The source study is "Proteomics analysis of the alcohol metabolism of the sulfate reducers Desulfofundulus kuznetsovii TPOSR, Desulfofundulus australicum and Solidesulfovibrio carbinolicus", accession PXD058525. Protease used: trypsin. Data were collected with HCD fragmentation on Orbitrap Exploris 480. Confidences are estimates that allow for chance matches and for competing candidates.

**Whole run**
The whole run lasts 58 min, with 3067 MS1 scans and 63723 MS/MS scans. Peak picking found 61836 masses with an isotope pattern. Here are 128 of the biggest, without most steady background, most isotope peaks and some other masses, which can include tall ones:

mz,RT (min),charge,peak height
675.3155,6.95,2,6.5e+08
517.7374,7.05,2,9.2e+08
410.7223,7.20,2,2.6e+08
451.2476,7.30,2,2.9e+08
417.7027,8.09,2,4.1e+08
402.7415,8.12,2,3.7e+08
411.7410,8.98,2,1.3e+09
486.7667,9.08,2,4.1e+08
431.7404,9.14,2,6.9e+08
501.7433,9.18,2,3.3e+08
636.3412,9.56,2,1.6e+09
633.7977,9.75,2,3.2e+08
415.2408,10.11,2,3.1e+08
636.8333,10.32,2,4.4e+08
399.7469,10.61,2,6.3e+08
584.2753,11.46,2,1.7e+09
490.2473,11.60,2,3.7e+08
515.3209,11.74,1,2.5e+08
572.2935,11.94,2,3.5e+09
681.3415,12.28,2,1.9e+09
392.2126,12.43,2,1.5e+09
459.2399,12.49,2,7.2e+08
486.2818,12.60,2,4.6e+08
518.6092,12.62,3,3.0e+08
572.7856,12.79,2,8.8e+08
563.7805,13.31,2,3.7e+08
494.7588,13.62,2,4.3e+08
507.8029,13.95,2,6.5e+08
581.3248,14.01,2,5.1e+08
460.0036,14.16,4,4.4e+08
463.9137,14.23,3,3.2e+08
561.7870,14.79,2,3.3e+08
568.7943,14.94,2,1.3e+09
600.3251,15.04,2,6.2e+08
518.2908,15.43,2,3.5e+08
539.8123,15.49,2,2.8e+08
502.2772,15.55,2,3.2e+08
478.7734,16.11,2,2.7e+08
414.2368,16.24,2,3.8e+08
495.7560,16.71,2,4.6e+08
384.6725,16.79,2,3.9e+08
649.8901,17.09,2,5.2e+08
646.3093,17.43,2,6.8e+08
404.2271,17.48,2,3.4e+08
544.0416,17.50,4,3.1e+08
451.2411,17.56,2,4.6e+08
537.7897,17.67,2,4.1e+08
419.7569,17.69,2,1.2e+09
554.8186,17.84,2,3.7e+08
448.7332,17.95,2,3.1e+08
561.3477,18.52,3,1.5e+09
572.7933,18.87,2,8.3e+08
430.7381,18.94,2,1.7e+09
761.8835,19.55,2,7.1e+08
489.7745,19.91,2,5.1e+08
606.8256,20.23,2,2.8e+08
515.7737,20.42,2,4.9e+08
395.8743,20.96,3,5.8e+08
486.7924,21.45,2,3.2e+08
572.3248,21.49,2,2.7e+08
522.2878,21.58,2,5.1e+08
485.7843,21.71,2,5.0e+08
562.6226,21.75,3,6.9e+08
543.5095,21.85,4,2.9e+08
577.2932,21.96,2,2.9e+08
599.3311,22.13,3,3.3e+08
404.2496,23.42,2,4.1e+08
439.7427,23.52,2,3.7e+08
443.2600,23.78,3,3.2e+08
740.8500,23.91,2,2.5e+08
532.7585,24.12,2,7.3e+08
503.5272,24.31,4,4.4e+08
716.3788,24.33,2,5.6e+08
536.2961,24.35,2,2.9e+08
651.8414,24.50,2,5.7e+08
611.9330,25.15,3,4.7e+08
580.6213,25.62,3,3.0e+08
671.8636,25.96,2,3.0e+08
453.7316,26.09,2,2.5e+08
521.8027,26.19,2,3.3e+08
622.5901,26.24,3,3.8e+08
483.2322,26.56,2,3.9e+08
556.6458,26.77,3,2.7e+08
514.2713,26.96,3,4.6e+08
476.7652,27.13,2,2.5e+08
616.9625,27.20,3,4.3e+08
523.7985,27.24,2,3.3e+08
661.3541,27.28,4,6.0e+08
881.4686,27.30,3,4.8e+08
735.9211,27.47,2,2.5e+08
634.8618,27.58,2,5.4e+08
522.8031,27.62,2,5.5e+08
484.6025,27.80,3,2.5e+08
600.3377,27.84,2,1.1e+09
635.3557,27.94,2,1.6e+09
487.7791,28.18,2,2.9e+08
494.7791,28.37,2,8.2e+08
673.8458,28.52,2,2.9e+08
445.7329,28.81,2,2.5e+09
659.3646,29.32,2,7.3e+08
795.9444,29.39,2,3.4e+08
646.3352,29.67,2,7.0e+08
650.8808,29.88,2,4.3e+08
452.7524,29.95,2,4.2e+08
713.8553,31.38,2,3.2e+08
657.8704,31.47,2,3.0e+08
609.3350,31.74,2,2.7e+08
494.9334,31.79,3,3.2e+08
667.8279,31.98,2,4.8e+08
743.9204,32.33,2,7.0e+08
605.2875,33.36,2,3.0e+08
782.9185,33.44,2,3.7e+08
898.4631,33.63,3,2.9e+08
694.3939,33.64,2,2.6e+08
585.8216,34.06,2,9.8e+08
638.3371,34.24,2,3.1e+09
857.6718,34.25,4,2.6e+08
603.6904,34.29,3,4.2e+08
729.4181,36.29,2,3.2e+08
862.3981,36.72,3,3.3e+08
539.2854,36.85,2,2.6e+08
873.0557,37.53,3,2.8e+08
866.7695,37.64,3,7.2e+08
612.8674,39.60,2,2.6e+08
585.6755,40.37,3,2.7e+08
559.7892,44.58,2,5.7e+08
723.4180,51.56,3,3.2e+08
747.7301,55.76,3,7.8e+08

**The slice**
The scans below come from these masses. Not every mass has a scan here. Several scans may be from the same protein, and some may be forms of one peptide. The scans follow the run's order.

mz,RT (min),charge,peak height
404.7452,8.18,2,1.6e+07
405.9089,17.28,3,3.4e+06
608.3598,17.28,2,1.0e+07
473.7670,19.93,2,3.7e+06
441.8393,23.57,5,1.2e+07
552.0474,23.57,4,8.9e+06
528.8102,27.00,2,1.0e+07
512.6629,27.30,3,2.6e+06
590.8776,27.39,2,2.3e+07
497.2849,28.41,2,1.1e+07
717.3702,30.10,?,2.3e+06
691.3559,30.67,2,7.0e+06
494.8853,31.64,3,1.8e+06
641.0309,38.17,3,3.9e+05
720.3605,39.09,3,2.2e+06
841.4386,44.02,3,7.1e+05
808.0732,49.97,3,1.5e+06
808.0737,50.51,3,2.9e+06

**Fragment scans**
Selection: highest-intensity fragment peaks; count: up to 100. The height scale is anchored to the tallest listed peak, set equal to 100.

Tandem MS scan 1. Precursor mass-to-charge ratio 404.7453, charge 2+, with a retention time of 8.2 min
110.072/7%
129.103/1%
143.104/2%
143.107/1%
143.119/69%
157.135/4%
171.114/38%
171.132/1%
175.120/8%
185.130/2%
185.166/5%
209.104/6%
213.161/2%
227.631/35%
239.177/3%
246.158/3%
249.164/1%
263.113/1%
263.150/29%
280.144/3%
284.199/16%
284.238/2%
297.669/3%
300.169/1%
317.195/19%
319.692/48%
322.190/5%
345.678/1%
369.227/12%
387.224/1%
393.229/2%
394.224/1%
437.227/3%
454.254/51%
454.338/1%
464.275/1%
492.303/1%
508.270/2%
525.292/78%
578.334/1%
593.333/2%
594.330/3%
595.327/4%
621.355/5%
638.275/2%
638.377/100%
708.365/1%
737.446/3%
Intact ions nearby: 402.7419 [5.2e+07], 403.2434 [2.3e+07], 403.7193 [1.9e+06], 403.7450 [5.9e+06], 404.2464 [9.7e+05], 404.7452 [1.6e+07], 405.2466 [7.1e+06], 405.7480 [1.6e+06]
Annotation: 110.072 imm H, 143.119 a2, 157.135 int. LA-28, 171.114 b2, 175.120 y1, 185.130 int. LA, 185.166 int. VL-28, 209.104 int. AH, 213.161 int. VL, 227.631 y4(2+), 246.158 y2, 263.150 y5(2+), 280.144 int. AHA, 284.199 b3, 300.169 y3-17, 317.195 y3, 319.692 y6(2+), 322.190 int. LAH, 369.227 y7(2+), 393.229 int. LAHA, 437.227 y4-17, 454.254 y4, 508.270 y5-17, 525.292 y5, 621.355 y6-17, 638.377 y6, 737.446 y7
Peptide: AVLAHAAR
Conf.: 99%
Lower-ranked matches: n/a
Source protein: PBS lyase (C3Y92_05185, A0A4P6HI03, Solidesulfovibrio carbinolicus)

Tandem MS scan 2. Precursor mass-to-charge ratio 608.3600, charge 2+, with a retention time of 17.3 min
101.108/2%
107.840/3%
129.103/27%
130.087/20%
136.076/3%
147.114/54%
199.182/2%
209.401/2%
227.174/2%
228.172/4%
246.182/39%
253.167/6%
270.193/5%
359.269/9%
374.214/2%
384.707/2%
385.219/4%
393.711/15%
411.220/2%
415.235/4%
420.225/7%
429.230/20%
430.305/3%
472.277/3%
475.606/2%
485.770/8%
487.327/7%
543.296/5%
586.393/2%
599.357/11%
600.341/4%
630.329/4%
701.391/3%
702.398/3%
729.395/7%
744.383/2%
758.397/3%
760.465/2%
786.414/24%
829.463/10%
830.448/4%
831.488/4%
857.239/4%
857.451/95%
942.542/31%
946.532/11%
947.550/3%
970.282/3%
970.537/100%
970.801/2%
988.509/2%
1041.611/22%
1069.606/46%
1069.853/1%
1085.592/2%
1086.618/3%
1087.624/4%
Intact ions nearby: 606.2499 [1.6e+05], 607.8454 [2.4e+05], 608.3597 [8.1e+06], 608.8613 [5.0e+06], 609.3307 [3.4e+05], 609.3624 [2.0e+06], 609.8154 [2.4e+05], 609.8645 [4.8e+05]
Annotation: 101.108 imm K, 129.103 y1-18, 130.087 y1-17, 147.114 y1, 228.172 y2-18, 246.182 y2, 253.167 b2-17, 270.193 b2, 359.269 y3, 384.707 b8-18(2+), 385.219 b3, 393.711 b8(2+), 420.225 b9-18(2+), 429.230 b9(2+), 430.305 y4, 485.770 b10(2+), 487.327 y5, 543.296 b5, 586.393 y6, 599.357 p-18(2+), 630.329 b6, 729.395 b7, 760.465 y8, 786.414 b8, 829.463 a9, 831.488 y9, 857.451 b9, 942.542 a10, 946.532 y10, 970.537 b10, 1041.611 a11, 1069.606 b11, 1085.592 y11-17
Peptide: IRDASSVGALVK
Conf.: 99%
Lower-ranked matches: n/a
Source protein: PBS lyase (C3Y92_05185, A0A4P6HI03, Solidesulfovibrio carbinolicus)

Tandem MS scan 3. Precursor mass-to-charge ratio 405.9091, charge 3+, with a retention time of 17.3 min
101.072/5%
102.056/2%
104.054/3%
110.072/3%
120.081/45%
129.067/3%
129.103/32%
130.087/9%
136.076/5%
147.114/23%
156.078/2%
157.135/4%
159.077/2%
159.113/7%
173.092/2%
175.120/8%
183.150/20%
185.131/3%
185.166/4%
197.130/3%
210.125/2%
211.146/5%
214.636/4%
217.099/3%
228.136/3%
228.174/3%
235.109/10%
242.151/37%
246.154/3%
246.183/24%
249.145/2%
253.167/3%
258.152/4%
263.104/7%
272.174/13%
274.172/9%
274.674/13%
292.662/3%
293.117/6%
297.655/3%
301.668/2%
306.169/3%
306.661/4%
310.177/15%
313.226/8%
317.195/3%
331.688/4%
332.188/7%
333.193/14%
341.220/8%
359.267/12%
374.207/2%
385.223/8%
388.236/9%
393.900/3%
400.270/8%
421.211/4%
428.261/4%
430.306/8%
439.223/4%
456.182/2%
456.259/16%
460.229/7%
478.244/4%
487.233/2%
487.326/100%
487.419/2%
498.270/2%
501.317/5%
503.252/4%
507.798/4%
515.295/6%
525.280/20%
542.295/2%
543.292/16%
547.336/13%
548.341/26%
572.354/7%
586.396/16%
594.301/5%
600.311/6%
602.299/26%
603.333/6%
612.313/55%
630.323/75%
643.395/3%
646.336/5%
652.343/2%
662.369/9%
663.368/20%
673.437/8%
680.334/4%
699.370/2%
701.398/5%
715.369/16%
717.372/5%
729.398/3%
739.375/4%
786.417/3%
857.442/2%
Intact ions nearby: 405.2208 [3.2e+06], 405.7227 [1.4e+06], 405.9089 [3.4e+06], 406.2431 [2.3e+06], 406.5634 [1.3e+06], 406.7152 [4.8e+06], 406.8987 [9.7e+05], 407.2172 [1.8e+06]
The same neutral mass as scan 2, in a different charge state and at about the same time. Shared peaks include scan 2's b8, b9, y1, y2, y3, y4, y5 and y6.
Annotation: 101.072 int. GA-28, 129.067 int. GA, 129.103 y1-18, 130.087 y1-17, 147.114 y1, 157.135 int. AL-28, 159.077 int. AS, 185.131 int. AL, 228.136 int. VGA, 228.174 y2-18, 242.151 int. GAL, 246.183 y2, 253.167 b2-17, 306.661 b6-18(2+), 341.220 int. VGAL, 359.267 y3, 385.223 b3, 428.261 a4, 430.306 y4, 456.259 b4, 487.326 y5, 515.295 a5, 525.280 b5-18, 543.292 b5, 586.396 y6, 612.313 b6-18, 630.323 b6, 701.398 a7, 729.398 b7, 786.417 b8, 857.442 b9
Peptide: IRDASSVGALVK
Conf.: 99%
Lower-ranked matches: n/a
Source protein: PBS lyase (C3Y92_05185, A0A4P6HI03, Solidesulfovibrio carbinolicus)
Probably co-isolated: HGPVSPAALAAAR, 3+, precursor 406.57. Ions: 175.120 y1, 317.195 y3, 478.244 b5, 501.317 y5, 572.354 y6, 643.395 y7, 646.336 b7, 717.372 b8

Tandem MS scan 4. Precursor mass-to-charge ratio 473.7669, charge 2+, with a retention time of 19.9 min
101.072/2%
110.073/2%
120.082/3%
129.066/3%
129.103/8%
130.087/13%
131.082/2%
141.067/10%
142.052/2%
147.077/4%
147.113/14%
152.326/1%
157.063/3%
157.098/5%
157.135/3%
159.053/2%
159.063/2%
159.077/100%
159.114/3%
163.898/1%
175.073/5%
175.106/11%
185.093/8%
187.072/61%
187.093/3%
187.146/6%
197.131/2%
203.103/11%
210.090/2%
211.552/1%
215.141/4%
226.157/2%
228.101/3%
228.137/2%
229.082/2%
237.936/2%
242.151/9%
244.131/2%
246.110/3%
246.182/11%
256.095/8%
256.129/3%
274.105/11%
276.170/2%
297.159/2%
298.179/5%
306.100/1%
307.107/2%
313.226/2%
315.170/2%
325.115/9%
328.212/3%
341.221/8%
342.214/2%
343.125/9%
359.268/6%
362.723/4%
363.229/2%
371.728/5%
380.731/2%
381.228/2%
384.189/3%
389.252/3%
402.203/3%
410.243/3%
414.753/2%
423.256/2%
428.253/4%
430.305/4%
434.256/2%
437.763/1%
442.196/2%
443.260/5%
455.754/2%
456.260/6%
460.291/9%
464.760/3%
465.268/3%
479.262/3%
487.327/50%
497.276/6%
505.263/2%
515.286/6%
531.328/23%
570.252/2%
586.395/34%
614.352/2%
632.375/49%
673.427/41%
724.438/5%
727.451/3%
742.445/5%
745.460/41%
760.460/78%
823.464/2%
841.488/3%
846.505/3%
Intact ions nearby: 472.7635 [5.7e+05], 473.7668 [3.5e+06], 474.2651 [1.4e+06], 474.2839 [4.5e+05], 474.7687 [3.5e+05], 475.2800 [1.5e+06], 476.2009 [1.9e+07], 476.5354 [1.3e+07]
Compared with scan 2, this peptide measures about 269.19 Da lighter. Recurring here: scan 2's y1, y2, y3, y4, y5, y6 and y8. Shifted by that mass: that scan's b5 to 274.105 (b3 here).
Annotation: 101.072 int. GA-28, 129.066 int. GA, 129.103 y1-18, 130.087 y1-17, 147.077 int. SS-28, 147.113 y1, 157.063 int. SS-18, 157.098 int. VG, 159.077 a2, 175.073 int. SS, 187.072 b2, 228.137 int. VGA, 242.151 int. GAL, 244.131 int. SVG, 246.110 a3, 246.182 y2, 256.095 b3-18, 274.105 b3, 315.170 int. SVGA, 328.212 y7-18(2+), 341.221 int. VGAL, 343.125 b4-18, 359.268 y3, 371.728 y8-18(2+), 380.731 y8(2+), 430.305 y4, 442.196 b5-18, 464.760 p-18(2+), 487.327 y5, 570.252 b7-18, 586.395 y6, 673.427 y7, 742.445 y8-18, 760.460 y8
Peptide: DASSVGALVK
Conf.: 99%
Lower-ranked matches: n/a
Source protein: PBS lyase (C3Y92_05185, A0A4P6HI03, Solidesulfovibrio carbinolicus)

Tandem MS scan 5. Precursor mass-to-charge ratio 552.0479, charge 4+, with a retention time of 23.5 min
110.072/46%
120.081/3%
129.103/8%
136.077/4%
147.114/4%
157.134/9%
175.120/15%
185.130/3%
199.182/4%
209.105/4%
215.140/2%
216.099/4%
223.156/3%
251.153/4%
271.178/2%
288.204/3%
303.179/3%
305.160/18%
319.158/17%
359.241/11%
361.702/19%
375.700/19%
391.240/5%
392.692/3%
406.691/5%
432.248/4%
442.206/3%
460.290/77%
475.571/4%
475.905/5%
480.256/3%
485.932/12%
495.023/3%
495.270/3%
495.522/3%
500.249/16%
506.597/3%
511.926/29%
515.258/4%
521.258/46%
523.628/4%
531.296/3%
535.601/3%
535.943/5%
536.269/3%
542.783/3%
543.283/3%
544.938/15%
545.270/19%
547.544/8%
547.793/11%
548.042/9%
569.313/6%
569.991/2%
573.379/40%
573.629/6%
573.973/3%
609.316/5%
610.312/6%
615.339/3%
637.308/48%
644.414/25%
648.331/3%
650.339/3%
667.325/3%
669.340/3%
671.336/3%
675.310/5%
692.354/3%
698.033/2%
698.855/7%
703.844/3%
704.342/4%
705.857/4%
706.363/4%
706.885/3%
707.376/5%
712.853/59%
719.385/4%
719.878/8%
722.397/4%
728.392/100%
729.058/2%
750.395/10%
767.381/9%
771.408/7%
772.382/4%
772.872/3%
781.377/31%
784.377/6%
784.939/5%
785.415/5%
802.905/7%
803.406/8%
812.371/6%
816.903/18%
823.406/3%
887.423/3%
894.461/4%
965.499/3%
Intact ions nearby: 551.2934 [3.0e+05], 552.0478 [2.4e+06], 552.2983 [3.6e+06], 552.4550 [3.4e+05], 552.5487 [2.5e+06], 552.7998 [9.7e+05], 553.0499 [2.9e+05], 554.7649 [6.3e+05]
Annotation: 110.072 imm H, 136.077 imm Y, 157.134 int. AI-28, 175.120 y1, 185.130 int. AI, 209.105 int. HA, 215.140 int. IT, 223.156 int. HL-28, 251.153 int. HL, 271.178 y2-17, 288.204 y2, 319.158 b5(2+), 359.241 y3, 375.700 b6(2+), 391.240 y7(2+), 460.290 y4, 475.571 b11(3+), 475.905 b11(3+) iso1, 485.932 y12(3+), 500.249 b4, 521.258 b12(3+), 523.628 y13(3+), 544.938 b13(3+), 545.270 b13(3+) iso1, 547.544 p-18(4+), 547.793 p-17(4+), 548.042 p-17(4+) iso1, 569.313 y14(3+), 573.379 y5, 609.316 a5, 615.339 y10(2+), 637.308 b5, 644.414 y6, 648.331 b10(2+), 675.310 int. PERYE, 698.033 y17(3+), 703.844 b11-18(2+), 704.342 b11-17(2+), 712.853 b11(2+), 719.385 y12-18(2+), 719.878 y12-17(2+), 722.397 a6, 728.392 y12(2+), 750.395 b6, 772.382 b12-18(2+), 772.872 b12-17(2+), 781.377 b12(2+), 784.939 y13(2+), 812.371 int. PERYEH, 816.903 b13(2+)
Peptide: LDRDHLPERYEHAITALR
Conf.: 99%
Lower-ranked matches: n/a
Source protein: PBS lyase (C3Y92_05185, A0A4P6HI03, Solidesulfovibrio carbinolicus)

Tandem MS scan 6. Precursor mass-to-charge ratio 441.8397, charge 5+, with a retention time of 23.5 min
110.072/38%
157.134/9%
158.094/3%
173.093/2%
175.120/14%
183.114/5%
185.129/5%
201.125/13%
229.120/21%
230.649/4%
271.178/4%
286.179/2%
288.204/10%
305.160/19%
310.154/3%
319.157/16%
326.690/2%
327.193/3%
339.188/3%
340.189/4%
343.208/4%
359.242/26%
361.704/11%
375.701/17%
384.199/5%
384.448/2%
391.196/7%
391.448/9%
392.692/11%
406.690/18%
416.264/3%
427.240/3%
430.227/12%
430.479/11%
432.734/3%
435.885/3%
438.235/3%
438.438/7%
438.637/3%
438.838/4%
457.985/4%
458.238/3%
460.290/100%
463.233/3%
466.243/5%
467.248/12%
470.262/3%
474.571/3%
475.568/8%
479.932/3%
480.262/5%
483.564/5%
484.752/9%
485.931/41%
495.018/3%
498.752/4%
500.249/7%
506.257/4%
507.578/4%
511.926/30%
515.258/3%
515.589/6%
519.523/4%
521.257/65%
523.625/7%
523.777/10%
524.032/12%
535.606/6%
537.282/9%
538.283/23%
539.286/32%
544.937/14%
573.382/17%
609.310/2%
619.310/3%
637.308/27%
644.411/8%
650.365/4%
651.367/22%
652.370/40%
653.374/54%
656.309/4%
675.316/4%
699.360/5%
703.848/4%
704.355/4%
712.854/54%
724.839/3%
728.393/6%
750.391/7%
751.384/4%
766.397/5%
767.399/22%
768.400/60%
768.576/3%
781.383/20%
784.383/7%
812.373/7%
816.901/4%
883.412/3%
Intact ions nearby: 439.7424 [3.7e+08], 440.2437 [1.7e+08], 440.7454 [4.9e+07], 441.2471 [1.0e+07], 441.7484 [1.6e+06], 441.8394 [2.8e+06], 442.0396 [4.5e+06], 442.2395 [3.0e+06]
The same neutral mass as scan 5, at another charge and at about the same time. The peaks in common include scan 5's y1, y2, y3, y4, y6, y12(2+), y12(3+) and y13(3+).
Annotation: 110.072 imm H, 157.134 int. AI-28, 158.094 y1-17, 173.093 int. TA, 175.120 y1, 185.129 int. AI, 201.125 a2, 229.120 b2, 230.649 y4(2+), 271.178 y2-17, 286.179 int. AIT, 288.204 y2, 310.154 b5-18(2+), 319.157 b5(2+), 340.189 int. LPE, 359.242 y3, 375.701 b6(2+), 438.235 p-18(5+), 438.438 p-18(5+) iso1, 438.637 p-18(5+) iso2, 438.838 p-18(5+) iso3, 460.290 y4, 463.233 int. DHLP, 475.568 b11(3+), 485.931 y12(3+), 500.249 b4, 521.257 b12(3+), 523.625 y13(3+), 544.937 b13(3+), 609.310 a5, 637.308 b5, 644.411 y6, 675.316 int. PERYE, 703.848 b11-18(2+), 704.355 b11-18(2+) iso1, 712.854 b11(2+), 728.393 y12(2+), 750.391 b6, 781.383 b12(2+), 812.373 int. PERYEH, 816.901 b13(2+)
Peptide: LDRDHLPERYEHAITALR
Conf.: 99%
Lower-ranked matches: n/a
Source protein: PBS lyase (C3Y92_05185, A0A4P6HI03, Solidesulfovibrio carbinolicus)

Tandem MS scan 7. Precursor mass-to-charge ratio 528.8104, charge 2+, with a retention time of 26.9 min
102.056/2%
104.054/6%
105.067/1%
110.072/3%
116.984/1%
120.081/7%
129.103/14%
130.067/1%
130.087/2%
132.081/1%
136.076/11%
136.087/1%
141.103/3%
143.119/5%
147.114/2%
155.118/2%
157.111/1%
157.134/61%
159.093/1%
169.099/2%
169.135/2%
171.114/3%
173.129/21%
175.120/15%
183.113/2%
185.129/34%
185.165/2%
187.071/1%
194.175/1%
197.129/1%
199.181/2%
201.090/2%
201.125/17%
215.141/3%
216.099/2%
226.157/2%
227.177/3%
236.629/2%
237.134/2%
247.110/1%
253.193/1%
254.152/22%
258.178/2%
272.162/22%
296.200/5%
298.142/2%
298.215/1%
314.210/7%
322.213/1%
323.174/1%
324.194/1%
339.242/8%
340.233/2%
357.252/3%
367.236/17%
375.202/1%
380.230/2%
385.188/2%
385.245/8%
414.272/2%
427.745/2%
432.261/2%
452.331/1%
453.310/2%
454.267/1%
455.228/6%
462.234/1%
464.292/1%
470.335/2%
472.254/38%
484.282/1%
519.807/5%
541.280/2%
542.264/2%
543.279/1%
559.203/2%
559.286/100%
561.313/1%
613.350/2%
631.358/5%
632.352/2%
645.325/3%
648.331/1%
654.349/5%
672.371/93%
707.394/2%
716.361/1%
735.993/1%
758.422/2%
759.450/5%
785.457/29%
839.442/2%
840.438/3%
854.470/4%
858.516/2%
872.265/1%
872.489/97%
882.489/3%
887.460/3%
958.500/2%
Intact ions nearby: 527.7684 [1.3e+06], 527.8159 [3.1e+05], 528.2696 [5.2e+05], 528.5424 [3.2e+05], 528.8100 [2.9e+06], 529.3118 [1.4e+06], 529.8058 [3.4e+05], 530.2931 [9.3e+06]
Annotation: 102.056 imm E, 141.103 int. PA-28, 157.111 y1-18, 157.134 a2, 169.099 int. PA, 173.129 int. LS-28, 175.120 y1, 183.113 int. LS-18, 185.129 b2, 199.181 int. LL-28, 201.090 int. AE, 201.125 int. LS, 227.177 int. LL, 254.152 b3-18, 272.162 b3, 296.200 int. LSL-18, 298.142 int. PAE, 314.210 int. LSL, 357.252 a4, 367.236 b4-18, 375.202 y3, 385.245 b4, 427.745 y8-18(2+), 455.228 y4-17, 472.254 y4, 484.282 y9-18(2+), 519.807 p-18(2+), 541.280 y5-18, 542.264 y5-17, 559.286 y5, 672.371 y6, 785.457 y7, 854.470 y8-18, 872.489 y8
Peptide: ALSLLSPAER
Conf.: 99%
Lower-ranked matches: n/a
Source protein: PBS lyase (C3Y92_05185, A0A4P6HI03, Solidesulfovibrio carbinolicus)

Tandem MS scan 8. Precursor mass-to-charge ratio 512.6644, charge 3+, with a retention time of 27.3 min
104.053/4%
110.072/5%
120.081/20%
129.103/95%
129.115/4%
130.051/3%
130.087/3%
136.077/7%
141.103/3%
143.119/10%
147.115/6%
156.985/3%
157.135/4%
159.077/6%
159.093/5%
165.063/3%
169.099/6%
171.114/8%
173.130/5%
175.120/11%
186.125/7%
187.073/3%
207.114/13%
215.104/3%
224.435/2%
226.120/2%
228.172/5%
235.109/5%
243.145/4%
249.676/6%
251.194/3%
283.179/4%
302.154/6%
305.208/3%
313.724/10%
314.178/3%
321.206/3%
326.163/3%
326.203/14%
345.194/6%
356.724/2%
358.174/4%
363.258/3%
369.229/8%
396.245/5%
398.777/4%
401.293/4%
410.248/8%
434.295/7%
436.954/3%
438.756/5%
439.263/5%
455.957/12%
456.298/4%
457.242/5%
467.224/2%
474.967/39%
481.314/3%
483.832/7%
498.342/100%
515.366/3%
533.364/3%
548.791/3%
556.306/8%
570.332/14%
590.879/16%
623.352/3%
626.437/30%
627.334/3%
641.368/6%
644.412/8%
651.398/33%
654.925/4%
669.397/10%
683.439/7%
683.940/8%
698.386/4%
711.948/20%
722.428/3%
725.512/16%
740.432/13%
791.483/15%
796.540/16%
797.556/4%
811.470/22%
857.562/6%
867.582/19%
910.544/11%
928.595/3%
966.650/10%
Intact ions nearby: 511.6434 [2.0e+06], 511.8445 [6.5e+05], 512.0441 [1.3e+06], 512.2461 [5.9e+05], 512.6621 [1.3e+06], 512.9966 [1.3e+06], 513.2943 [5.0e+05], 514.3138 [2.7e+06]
Annotation: 129.115 imm R, 143.119 a2, 171.114 b2, 175.120 y1, 186.125 int. GK, 215.104 int. DV, 228.172 int. VK, 243.145 int. GGK, 249.676 y4(2+), 305.208 y5-17(2+), 313.724 y5(2+), 358.174 int. GGKD, 363.258 y6(2+), 398.777 y7(2+), 401.293 y3, 434.295 y8(2+), 436.954 y12(3+), 455.957 y13(3+), 474.967 y14(3+), 481.314 y4-17, 483.832 y9(2+), 498.342 y4, 533.364 y10(2+), 570.332 b6, 590.879 y11(2+), 626.437 y5, 654.925 y12(2+), 669.397 b7, 683.439 y13(2+), 683.940 y13(2+) iso1, 711.948 y14(2+), 722.428 b8-18, 725.512 y6, 740.432 b8, 796.540 y7, 811.470 b9, 867.582 y8, 910.544 b10, 966.650 y9
Peptide: LGGKDVVAAVKPLLR
Conf.: 99%
Lower-ranked matches: n/a
Source protein: PBS lyase (C3Y92_05185, A0A4P6HI03, Solidesulfovibrio carbinolicus)

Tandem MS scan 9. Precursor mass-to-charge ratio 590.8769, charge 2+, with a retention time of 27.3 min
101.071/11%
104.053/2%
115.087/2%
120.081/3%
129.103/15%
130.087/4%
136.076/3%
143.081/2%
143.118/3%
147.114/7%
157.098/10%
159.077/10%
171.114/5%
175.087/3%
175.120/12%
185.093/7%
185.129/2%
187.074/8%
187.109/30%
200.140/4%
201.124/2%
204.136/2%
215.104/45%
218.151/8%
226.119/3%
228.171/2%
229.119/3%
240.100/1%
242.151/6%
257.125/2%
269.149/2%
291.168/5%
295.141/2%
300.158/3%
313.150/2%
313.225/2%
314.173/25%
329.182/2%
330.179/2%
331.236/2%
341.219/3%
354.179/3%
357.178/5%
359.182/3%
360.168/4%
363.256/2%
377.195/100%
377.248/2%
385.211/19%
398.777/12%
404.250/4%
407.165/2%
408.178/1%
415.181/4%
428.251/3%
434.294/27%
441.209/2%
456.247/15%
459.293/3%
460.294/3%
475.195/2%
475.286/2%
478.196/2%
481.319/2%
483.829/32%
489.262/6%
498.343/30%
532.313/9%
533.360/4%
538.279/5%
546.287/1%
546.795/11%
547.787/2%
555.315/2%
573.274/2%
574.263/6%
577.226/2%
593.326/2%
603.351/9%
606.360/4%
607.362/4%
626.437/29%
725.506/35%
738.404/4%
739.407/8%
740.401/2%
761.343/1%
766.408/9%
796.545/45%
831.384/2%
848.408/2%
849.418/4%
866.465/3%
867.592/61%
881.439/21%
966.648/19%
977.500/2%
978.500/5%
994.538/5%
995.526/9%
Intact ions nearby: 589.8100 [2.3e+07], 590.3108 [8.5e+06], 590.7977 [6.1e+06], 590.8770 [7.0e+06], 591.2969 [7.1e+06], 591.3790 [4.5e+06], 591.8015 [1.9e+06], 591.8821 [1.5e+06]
Against scan 8, this peptide measures about 355.23 Da lighter. Recurring here: scan 8's y6, y6(2+), y7, y7(2+), y8(2+), y9, y9(2+) and y10(2+). Moved by the same mass: scan 8's b6 to 215.104 (b2 here), b7 to 314.173 (b3 here), b9 to 456.247 (b5 here), b10 to 555.315 (b6 here).
Annotation: 115.087 int. AA-28, 143.081 int. AA, 143.118 int. VA-28, 171.114 int. VA, 175.120 y1, 187.109 a2, 215.104 b2, 228.171 int. VK, 242.151 int. VAA, 314.173 b3, 341.219 int. VVAA, 363.256 y6(2+), 385.211 b4, 398.777 y7(2+), 428.251 a5, 434.294 y8(2+), 456.247 b5, 481.319 y4-17, 483.829 y9(2+), 498.343 y4, 533.360 y10(2+), 555.315 b6, 626.437 y5, 725.506 y6, 796.545 y7, 966.648 y9
Peptide: DVVAAVKPLLR
Conf.: 99%
Lower-ranked matches: n/a
Source protein: PBS lyase (C3Y92_05185, A0A4P6HI03, Solidesulfovibrio carbinolicus)
Probably co-isolated: DAIDYAGALSGK, 2+, precursor 590.80. Ions: 147.114 y1, 187.074 b2, 204.136 y2, 291.168 y3, 300.158 b3, 404.250 y4, 532.313 y6, 603.351 y7, 766.408 y8, 881.439 y9

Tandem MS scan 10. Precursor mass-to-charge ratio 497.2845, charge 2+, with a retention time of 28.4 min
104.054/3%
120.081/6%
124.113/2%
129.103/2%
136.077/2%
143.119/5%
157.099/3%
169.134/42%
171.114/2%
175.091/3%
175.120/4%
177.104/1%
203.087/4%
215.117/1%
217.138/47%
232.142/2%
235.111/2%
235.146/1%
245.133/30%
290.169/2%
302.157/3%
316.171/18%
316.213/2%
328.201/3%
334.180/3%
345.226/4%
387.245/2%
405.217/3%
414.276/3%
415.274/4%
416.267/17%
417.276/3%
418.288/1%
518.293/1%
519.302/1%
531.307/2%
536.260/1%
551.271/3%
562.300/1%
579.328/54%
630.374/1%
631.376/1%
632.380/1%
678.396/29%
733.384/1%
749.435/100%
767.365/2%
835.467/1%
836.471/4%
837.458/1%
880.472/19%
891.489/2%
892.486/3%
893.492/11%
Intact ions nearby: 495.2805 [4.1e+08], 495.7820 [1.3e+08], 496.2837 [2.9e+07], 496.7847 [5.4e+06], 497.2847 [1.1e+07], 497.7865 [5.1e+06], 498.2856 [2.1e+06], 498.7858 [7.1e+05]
Annotation: 104.054 imm M, 136.077 imm Y, 143.119 int. AV-28, 171.114 int. AV, 175.091 int. MA-28, 175.120 y1, 203.087 int. MA, 215.117 y2-17, 217.138 a2, 232.142 y2, 235.111 int. YA, 245.133 b2, 290.169 y5(2+), 302.157 int. MAV, 316.171 b3, 328.201 y3-17, 334.180 int. AVY, 345.226 y3, 405.217 int. AVYA, 416.267 y4, 562.300 y5-17, 579.328 y5, 678.396 y6, 749.435 y7, 880.472 y8
Peptide: LMAVYALGR
Conf.: 99%
Lower-ranked matches: n/a
Source protein: PBS lyase (C3Y92_05185, A0A4P6HI03, Solidesulfovibrio carbinolicus)

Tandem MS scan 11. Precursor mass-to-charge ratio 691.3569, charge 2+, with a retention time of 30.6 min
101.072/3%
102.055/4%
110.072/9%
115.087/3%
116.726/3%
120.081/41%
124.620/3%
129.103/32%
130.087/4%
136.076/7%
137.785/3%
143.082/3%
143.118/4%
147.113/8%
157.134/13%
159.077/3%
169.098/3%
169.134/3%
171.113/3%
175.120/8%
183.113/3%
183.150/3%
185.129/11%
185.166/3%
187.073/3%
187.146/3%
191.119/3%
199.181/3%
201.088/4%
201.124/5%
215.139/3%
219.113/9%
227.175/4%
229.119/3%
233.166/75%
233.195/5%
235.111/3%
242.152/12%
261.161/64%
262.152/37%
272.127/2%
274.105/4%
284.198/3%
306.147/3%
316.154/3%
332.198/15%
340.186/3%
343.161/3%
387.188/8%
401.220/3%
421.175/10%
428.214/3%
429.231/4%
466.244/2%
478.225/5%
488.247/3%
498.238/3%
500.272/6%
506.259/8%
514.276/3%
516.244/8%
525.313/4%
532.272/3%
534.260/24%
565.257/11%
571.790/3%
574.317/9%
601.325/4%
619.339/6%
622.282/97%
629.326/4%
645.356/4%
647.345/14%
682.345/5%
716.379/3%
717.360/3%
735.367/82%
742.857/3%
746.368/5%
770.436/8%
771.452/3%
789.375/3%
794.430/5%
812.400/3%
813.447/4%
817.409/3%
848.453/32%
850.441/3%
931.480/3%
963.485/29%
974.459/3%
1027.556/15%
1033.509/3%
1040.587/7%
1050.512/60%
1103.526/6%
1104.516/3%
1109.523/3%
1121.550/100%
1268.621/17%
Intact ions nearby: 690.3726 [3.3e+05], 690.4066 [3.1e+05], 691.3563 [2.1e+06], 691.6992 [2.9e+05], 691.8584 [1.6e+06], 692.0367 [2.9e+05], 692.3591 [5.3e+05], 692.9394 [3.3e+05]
Annotation: 120.081 imm F, 143.118 int. LG-28, 159.077 int. AS, 171.113 int. LG, 175.120 y1, 191.119 int. FA-28, 199.181 int. IL-28, 201.124 int. DI-28, 219.113 int. FA, 227.175 int. IL, 229.119 int. DI, 233.166 a2, 261.161 b2, 262.152 y2, 274.105 int. ASD, 284.198 int. ILG, 306.147 int. FAS, 316.154 int. SDI, 332.198 b3, 387.188 int. ASDI, 401.220 b4-18, 421.175 int. FASD, 478.225 y4, 516.244 b5-18, 534.260 b5, 565.257 y5, 622.282 y6, 629.326 b6-18, 647.345 b6, 682.345 p-18(2+), 717.360 y7-18, 735.367 y7, 848.453 y8, 963.485 y9, 1050.512 y10, 1103.526 y11-18, 1104.516 y11-17, 1121.550 y11, 1268.621 y12
Peptide: IFASDILGSTDSR
Conf.: 99%
Lower-ranked matches: n/a
Source protein: PBS lyase (C3Y92_05185, A0A4P6HI03, Solidesulfovibrio carbinolicus)

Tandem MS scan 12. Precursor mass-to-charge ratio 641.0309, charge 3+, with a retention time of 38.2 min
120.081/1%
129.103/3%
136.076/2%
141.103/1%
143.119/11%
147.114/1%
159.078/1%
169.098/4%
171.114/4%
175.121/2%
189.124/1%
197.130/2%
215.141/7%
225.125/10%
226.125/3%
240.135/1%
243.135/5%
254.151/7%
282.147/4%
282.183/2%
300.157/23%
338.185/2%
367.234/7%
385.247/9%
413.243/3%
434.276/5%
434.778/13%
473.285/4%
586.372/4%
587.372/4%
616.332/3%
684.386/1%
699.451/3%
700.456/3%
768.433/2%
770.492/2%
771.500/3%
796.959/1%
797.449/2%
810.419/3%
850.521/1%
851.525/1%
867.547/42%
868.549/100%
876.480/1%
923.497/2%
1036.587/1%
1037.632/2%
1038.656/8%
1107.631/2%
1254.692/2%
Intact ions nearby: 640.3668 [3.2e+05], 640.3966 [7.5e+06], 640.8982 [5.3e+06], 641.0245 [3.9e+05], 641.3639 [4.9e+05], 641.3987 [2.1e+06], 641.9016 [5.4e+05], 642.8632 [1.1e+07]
Annotation: 120.081 imm F, 129.103 y1-18, 143.119 a2, 147.114 y1, 171.114 b2, 240.135 b3-18, 300.157 y6-17(2+), 616.332 y6, 684.386 y13(2+), 768.433 y15(2+), 796.959 y16(2+), 810.419 y8, 923.497 y9, 1036.587 y10, 1107.631 y11, 1254.692 y12
Peptide: VASAGPALFALLGHPSDAVK
Conf.: 99%
Lower-ranked matches: n/a
Source protein: PBS lyase (C3Y92_05185, A0A4P6HI03, Solidesulfovibrio carbinolicus)

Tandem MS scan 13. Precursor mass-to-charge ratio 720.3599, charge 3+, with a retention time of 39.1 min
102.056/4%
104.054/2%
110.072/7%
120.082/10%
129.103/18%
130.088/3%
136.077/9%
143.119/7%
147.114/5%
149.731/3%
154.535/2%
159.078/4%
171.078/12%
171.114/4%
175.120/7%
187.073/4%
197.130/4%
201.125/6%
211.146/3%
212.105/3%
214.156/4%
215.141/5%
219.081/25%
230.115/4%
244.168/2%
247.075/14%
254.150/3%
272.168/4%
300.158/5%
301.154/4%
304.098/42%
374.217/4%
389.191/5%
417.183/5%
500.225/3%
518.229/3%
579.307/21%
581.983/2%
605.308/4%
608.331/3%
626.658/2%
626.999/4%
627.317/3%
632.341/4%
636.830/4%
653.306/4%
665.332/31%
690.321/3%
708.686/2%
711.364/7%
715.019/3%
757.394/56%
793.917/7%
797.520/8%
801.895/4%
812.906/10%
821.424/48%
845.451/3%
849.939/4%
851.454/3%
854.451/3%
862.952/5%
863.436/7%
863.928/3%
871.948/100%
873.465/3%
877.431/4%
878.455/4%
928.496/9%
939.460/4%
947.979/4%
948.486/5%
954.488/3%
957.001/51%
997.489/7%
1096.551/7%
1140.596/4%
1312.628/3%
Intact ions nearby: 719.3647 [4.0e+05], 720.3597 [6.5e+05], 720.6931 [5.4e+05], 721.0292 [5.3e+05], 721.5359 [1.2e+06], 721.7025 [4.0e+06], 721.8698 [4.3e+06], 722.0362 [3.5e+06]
Annotation: 102.056 imm E, 104.054 imm M, 143.119 int. GL-28, 159.078 int. DA-28, 171.114 int. GL, 175.120 y1, 187.073 int. DA, 197.130 int. LT-18, 212.105 int. TQ-18, 215.141 int. LT, 219.081 a2, 230.115 int. TQ, 247.075 b2, 300.158 int. DAL, 301.154 int. TQA, 304.098 b3, 374.217 y3, 417.183 b4, 500.225 b5-18, 518.229 b5, 579.307 y10(2+), 665.332 y12(2+), 757.394 y14(2+), 812.906 y15-17(2+), 821.424 y15(2+), 863.436 y16-17(2+), 871.948 y16(2+), 928.496 y17(2+), 948.486 y18-17(2+), 957.001 y18(2+), 1312.628 y12-17
Peptide: DMGLTQALGDALRQGEEAQR
Conf.: 99%
Lower-ranked matches: n/a
Source protein: PBS lyase (C3Y92_05185, A0A4P6HI03, Solidesulfovibrio carbinolicus)

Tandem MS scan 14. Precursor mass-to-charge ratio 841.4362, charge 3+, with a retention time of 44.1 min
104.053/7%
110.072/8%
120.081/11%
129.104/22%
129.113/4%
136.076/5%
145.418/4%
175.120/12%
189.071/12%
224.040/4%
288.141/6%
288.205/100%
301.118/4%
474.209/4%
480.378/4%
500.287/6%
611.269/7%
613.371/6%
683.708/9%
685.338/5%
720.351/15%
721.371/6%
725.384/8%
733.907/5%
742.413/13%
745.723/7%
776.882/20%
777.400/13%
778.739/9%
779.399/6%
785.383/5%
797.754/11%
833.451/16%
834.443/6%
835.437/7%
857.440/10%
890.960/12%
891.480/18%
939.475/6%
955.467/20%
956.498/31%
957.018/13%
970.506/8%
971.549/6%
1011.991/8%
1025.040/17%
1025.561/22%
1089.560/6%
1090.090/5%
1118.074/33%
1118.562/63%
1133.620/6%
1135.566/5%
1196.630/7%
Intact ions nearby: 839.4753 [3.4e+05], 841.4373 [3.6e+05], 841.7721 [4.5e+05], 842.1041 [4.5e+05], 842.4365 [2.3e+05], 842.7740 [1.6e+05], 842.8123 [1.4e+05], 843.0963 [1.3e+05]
Annotation: 104.053 imm M, 110.072 imm H, 129.113 imm R, 175.120 y1, 189.071 b2, 288.141 b3, 288.205 y2, 474.209 b5, 500.287 y4, 611.269 b6, 613.371 y5, 720.351 b13(2+), 725.384 y6-17, 742.413 y6, 745.723 y19(3+), 776.882 b14(2+), 797.754 y21(3+), 835.437 p-18(3+), 857.440 y7, 890.960 b16(2+), 955.467 b17(2+), 956.498 y16(2+), 970.506 y8, 1011.991 b18(2+), 1025.040 y17(2+), 1089.560 y18(2+), 1118.074 y19(2+)
Peptide: MGVGEHMDIIREALIDEIPDIR
Conf.: 99%
Lower-ranked matches: n/a
Source protein: PBS lyase (C3Y92_05185, A0A4P6HI03, Solidesulfovibrio carbinolicus)

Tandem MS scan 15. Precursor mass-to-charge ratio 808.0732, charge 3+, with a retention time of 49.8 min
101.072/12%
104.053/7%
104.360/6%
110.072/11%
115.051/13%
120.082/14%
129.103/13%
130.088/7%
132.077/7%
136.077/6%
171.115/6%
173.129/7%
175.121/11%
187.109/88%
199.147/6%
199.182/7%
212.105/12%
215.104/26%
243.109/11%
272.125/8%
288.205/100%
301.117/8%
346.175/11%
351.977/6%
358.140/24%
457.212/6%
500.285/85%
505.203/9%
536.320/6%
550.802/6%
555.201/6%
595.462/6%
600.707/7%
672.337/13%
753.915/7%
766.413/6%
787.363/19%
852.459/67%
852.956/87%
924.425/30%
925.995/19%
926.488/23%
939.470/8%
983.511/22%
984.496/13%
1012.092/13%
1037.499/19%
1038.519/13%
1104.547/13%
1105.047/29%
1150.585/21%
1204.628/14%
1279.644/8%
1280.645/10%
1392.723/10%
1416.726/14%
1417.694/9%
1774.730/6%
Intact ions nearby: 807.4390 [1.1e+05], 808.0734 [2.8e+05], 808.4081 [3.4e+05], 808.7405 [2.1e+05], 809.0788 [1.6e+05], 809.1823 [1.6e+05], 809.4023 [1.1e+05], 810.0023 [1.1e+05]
Annotation: 101.072 imm Q, 110.072 imm H, 115.051 int. GG, 120.082 imm F, 175.121 y1, 187.109 a2, 215.104 b2, 243.109 int. GGQ, 272.125 b3, 288.205 y2, 301.117 int. GQD, 358.140 int. GGQD, 457.212 b5, 500.285 y4, 555.201 b6-17, 672.337 y6, 787.363 y7, 852.459 y15(2+), 852.956 y15(2+) iso1, 924.425 y8, 925.995 y16(2+), 983.511 y17(2+), 1037.499 y9, 1038.519 y18-18(2+), 1104.547 y20(2+), 1105.047 y20(2+) iso1, 1150.585 y10, 1279.644 y11, 1280.645 y11 iso1, 1392.723 y12
Peptide: DVGGQDFPTLLELLHDGDPDIR
Conf.: 99%
Lower-ranked matches: n/a
Source protein: PBS lyase (C3Y92_05185, A0A4P6HI03, Solidesulfovibrio carbinolicus)

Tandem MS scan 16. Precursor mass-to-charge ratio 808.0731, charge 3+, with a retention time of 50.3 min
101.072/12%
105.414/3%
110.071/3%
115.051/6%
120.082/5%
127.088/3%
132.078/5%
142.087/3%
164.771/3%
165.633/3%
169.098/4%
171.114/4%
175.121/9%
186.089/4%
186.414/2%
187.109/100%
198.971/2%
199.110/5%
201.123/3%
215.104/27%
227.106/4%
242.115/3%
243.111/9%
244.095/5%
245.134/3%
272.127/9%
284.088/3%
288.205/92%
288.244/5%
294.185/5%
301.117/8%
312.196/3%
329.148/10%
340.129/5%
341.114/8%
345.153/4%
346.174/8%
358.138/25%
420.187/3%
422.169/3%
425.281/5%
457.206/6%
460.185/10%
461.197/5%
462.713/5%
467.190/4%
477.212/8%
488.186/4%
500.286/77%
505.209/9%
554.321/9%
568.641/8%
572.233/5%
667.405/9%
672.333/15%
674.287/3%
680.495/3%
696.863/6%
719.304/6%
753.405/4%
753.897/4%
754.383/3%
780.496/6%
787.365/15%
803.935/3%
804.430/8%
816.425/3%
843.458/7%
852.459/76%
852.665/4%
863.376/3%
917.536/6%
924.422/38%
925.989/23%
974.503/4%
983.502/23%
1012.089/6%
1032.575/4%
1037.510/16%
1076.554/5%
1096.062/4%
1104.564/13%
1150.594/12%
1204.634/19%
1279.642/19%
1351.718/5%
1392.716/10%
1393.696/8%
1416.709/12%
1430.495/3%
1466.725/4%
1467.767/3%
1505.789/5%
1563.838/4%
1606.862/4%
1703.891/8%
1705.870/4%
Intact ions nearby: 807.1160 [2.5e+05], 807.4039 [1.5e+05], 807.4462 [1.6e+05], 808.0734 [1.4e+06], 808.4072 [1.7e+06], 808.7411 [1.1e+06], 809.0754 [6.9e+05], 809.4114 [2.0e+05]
Same precursor as scan 15. Shared peaks include scan 15's y9, y10, y11, y12, y15(2+), y16(2+), y17(2+) and y20(2+).
Annotation: 101.072 imm Q, 110.071 imm H, 115.051 int. GG, 120.082 imm F, 171.114 int. PT-28, 175.121 y1, 186.089 int. GQ, 187.109 a2, 199.110 int. PT, 215.104 b2, 243.111 int. GGQ, 244.095 int. QD, 272.127 b3, 288.205 y2, 294.185 int. PTL-18, 301.117 int. GQD, 312.196 int. PTL, 329.148 b4, 358.138 int. GGQD, 425.281 int. PTLL, 457.206 b5, 462.713 y8(2+), 500.286 y4, 554.321 int. PTLLE, 572.233 b6, 667.405 int. PTLLEL, 672.333 y6, 696.863 y12(2+), 719.304 b7, 753.405 y13(2+), 787.365 y7, 803.935 y14(2+), 843.458 y15-18(2+), 852.459 y15(2+), 924.422 y8, 925.989 y16(2+), 974.503 y17-18(2+), 983.502 y17(2+), 1037.510 y9, 1096.062 y20-17(2+), 1104.564 y20(2+), 1150.594 y10, 1279.642 y11, 1392.716 y12, 1505.789 y13, 1606.862 y14, 1703.891 y15
Peptide: DVGGQDFPTLLELLHDGDPDIR
Conf.: 99%
Lower-ranked matches: n/a
Source protein: PBS lyase (C3Y92_05185, A0A4P6HI03, Solidesulfovibrio carbinolicus)

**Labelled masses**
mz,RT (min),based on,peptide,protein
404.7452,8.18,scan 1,AVLAHAAR,PBS lyase (A0A4P6HI03)
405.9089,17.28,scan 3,IRDASSVGALVK,PBS lyase (A0A4P6HI03)
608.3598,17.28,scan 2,IRDASSVGALVK,PBS lyase (A0A4P6HI03)
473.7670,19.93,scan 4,DASSVGALVK,PBS lyase (A0A4P6HI03)
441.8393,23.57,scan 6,LDRDHLPERYEHAITALR,PBS lyase (A0A4P6HI03)
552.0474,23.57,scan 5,LDRDHLPERYEHAITALR,PBS lyase (A0A4P6HI03)
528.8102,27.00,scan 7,ALSLLSPAER,PBS lyase (A0A4P6HI03)
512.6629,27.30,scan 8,LGGKDVVAAVKPLLR,PBS lyase (A0A4P6HI03)
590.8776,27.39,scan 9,DVVAAVKPLLR,PBS lyase (A0A4P6HI03)
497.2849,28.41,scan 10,LMAVYALGR,PBS lyase (A0A4P6HI03)
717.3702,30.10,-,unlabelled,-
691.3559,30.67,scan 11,IFASDILGSTDSR,PBS lyase (A0A4P6HI03)
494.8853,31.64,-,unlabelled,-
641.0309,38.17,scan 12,VASAGPALFALLGHPSDAVK,PBS lyase (A0A4P6HI03)
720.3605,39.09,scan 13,DMGLTQALGDALRQGEEAQR,PBS lyase (A0A4P6HI03)
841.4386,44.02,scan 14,MGVGEHMDIIREALIDEIPDIR,PBS lyase (A0A4P6HI03)
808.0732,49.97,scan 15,DVGGQDFPTLLELLHDGDPDIR,PBS lyase (A0A4P6HI03)
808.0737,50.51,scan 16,DVGGQDFPTLLELLHDGDPDIR,PBS lyase (A0A4P6HI03)

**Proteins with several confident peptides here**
- Scans 1, 2, 3, 4, 5, 6, 7, 8, 9, 10, 11, 12, 13, 14, 15 and 16: 13 peptides of PBS lyase (C3Y92_05185, A0A4P6HI03, Solidesulfovibrio carbinolicus). These scans cover residues 60-74, 90-124, 183-194, 250-259, 296-341, 416-435 and 467-497 of its 640 residues.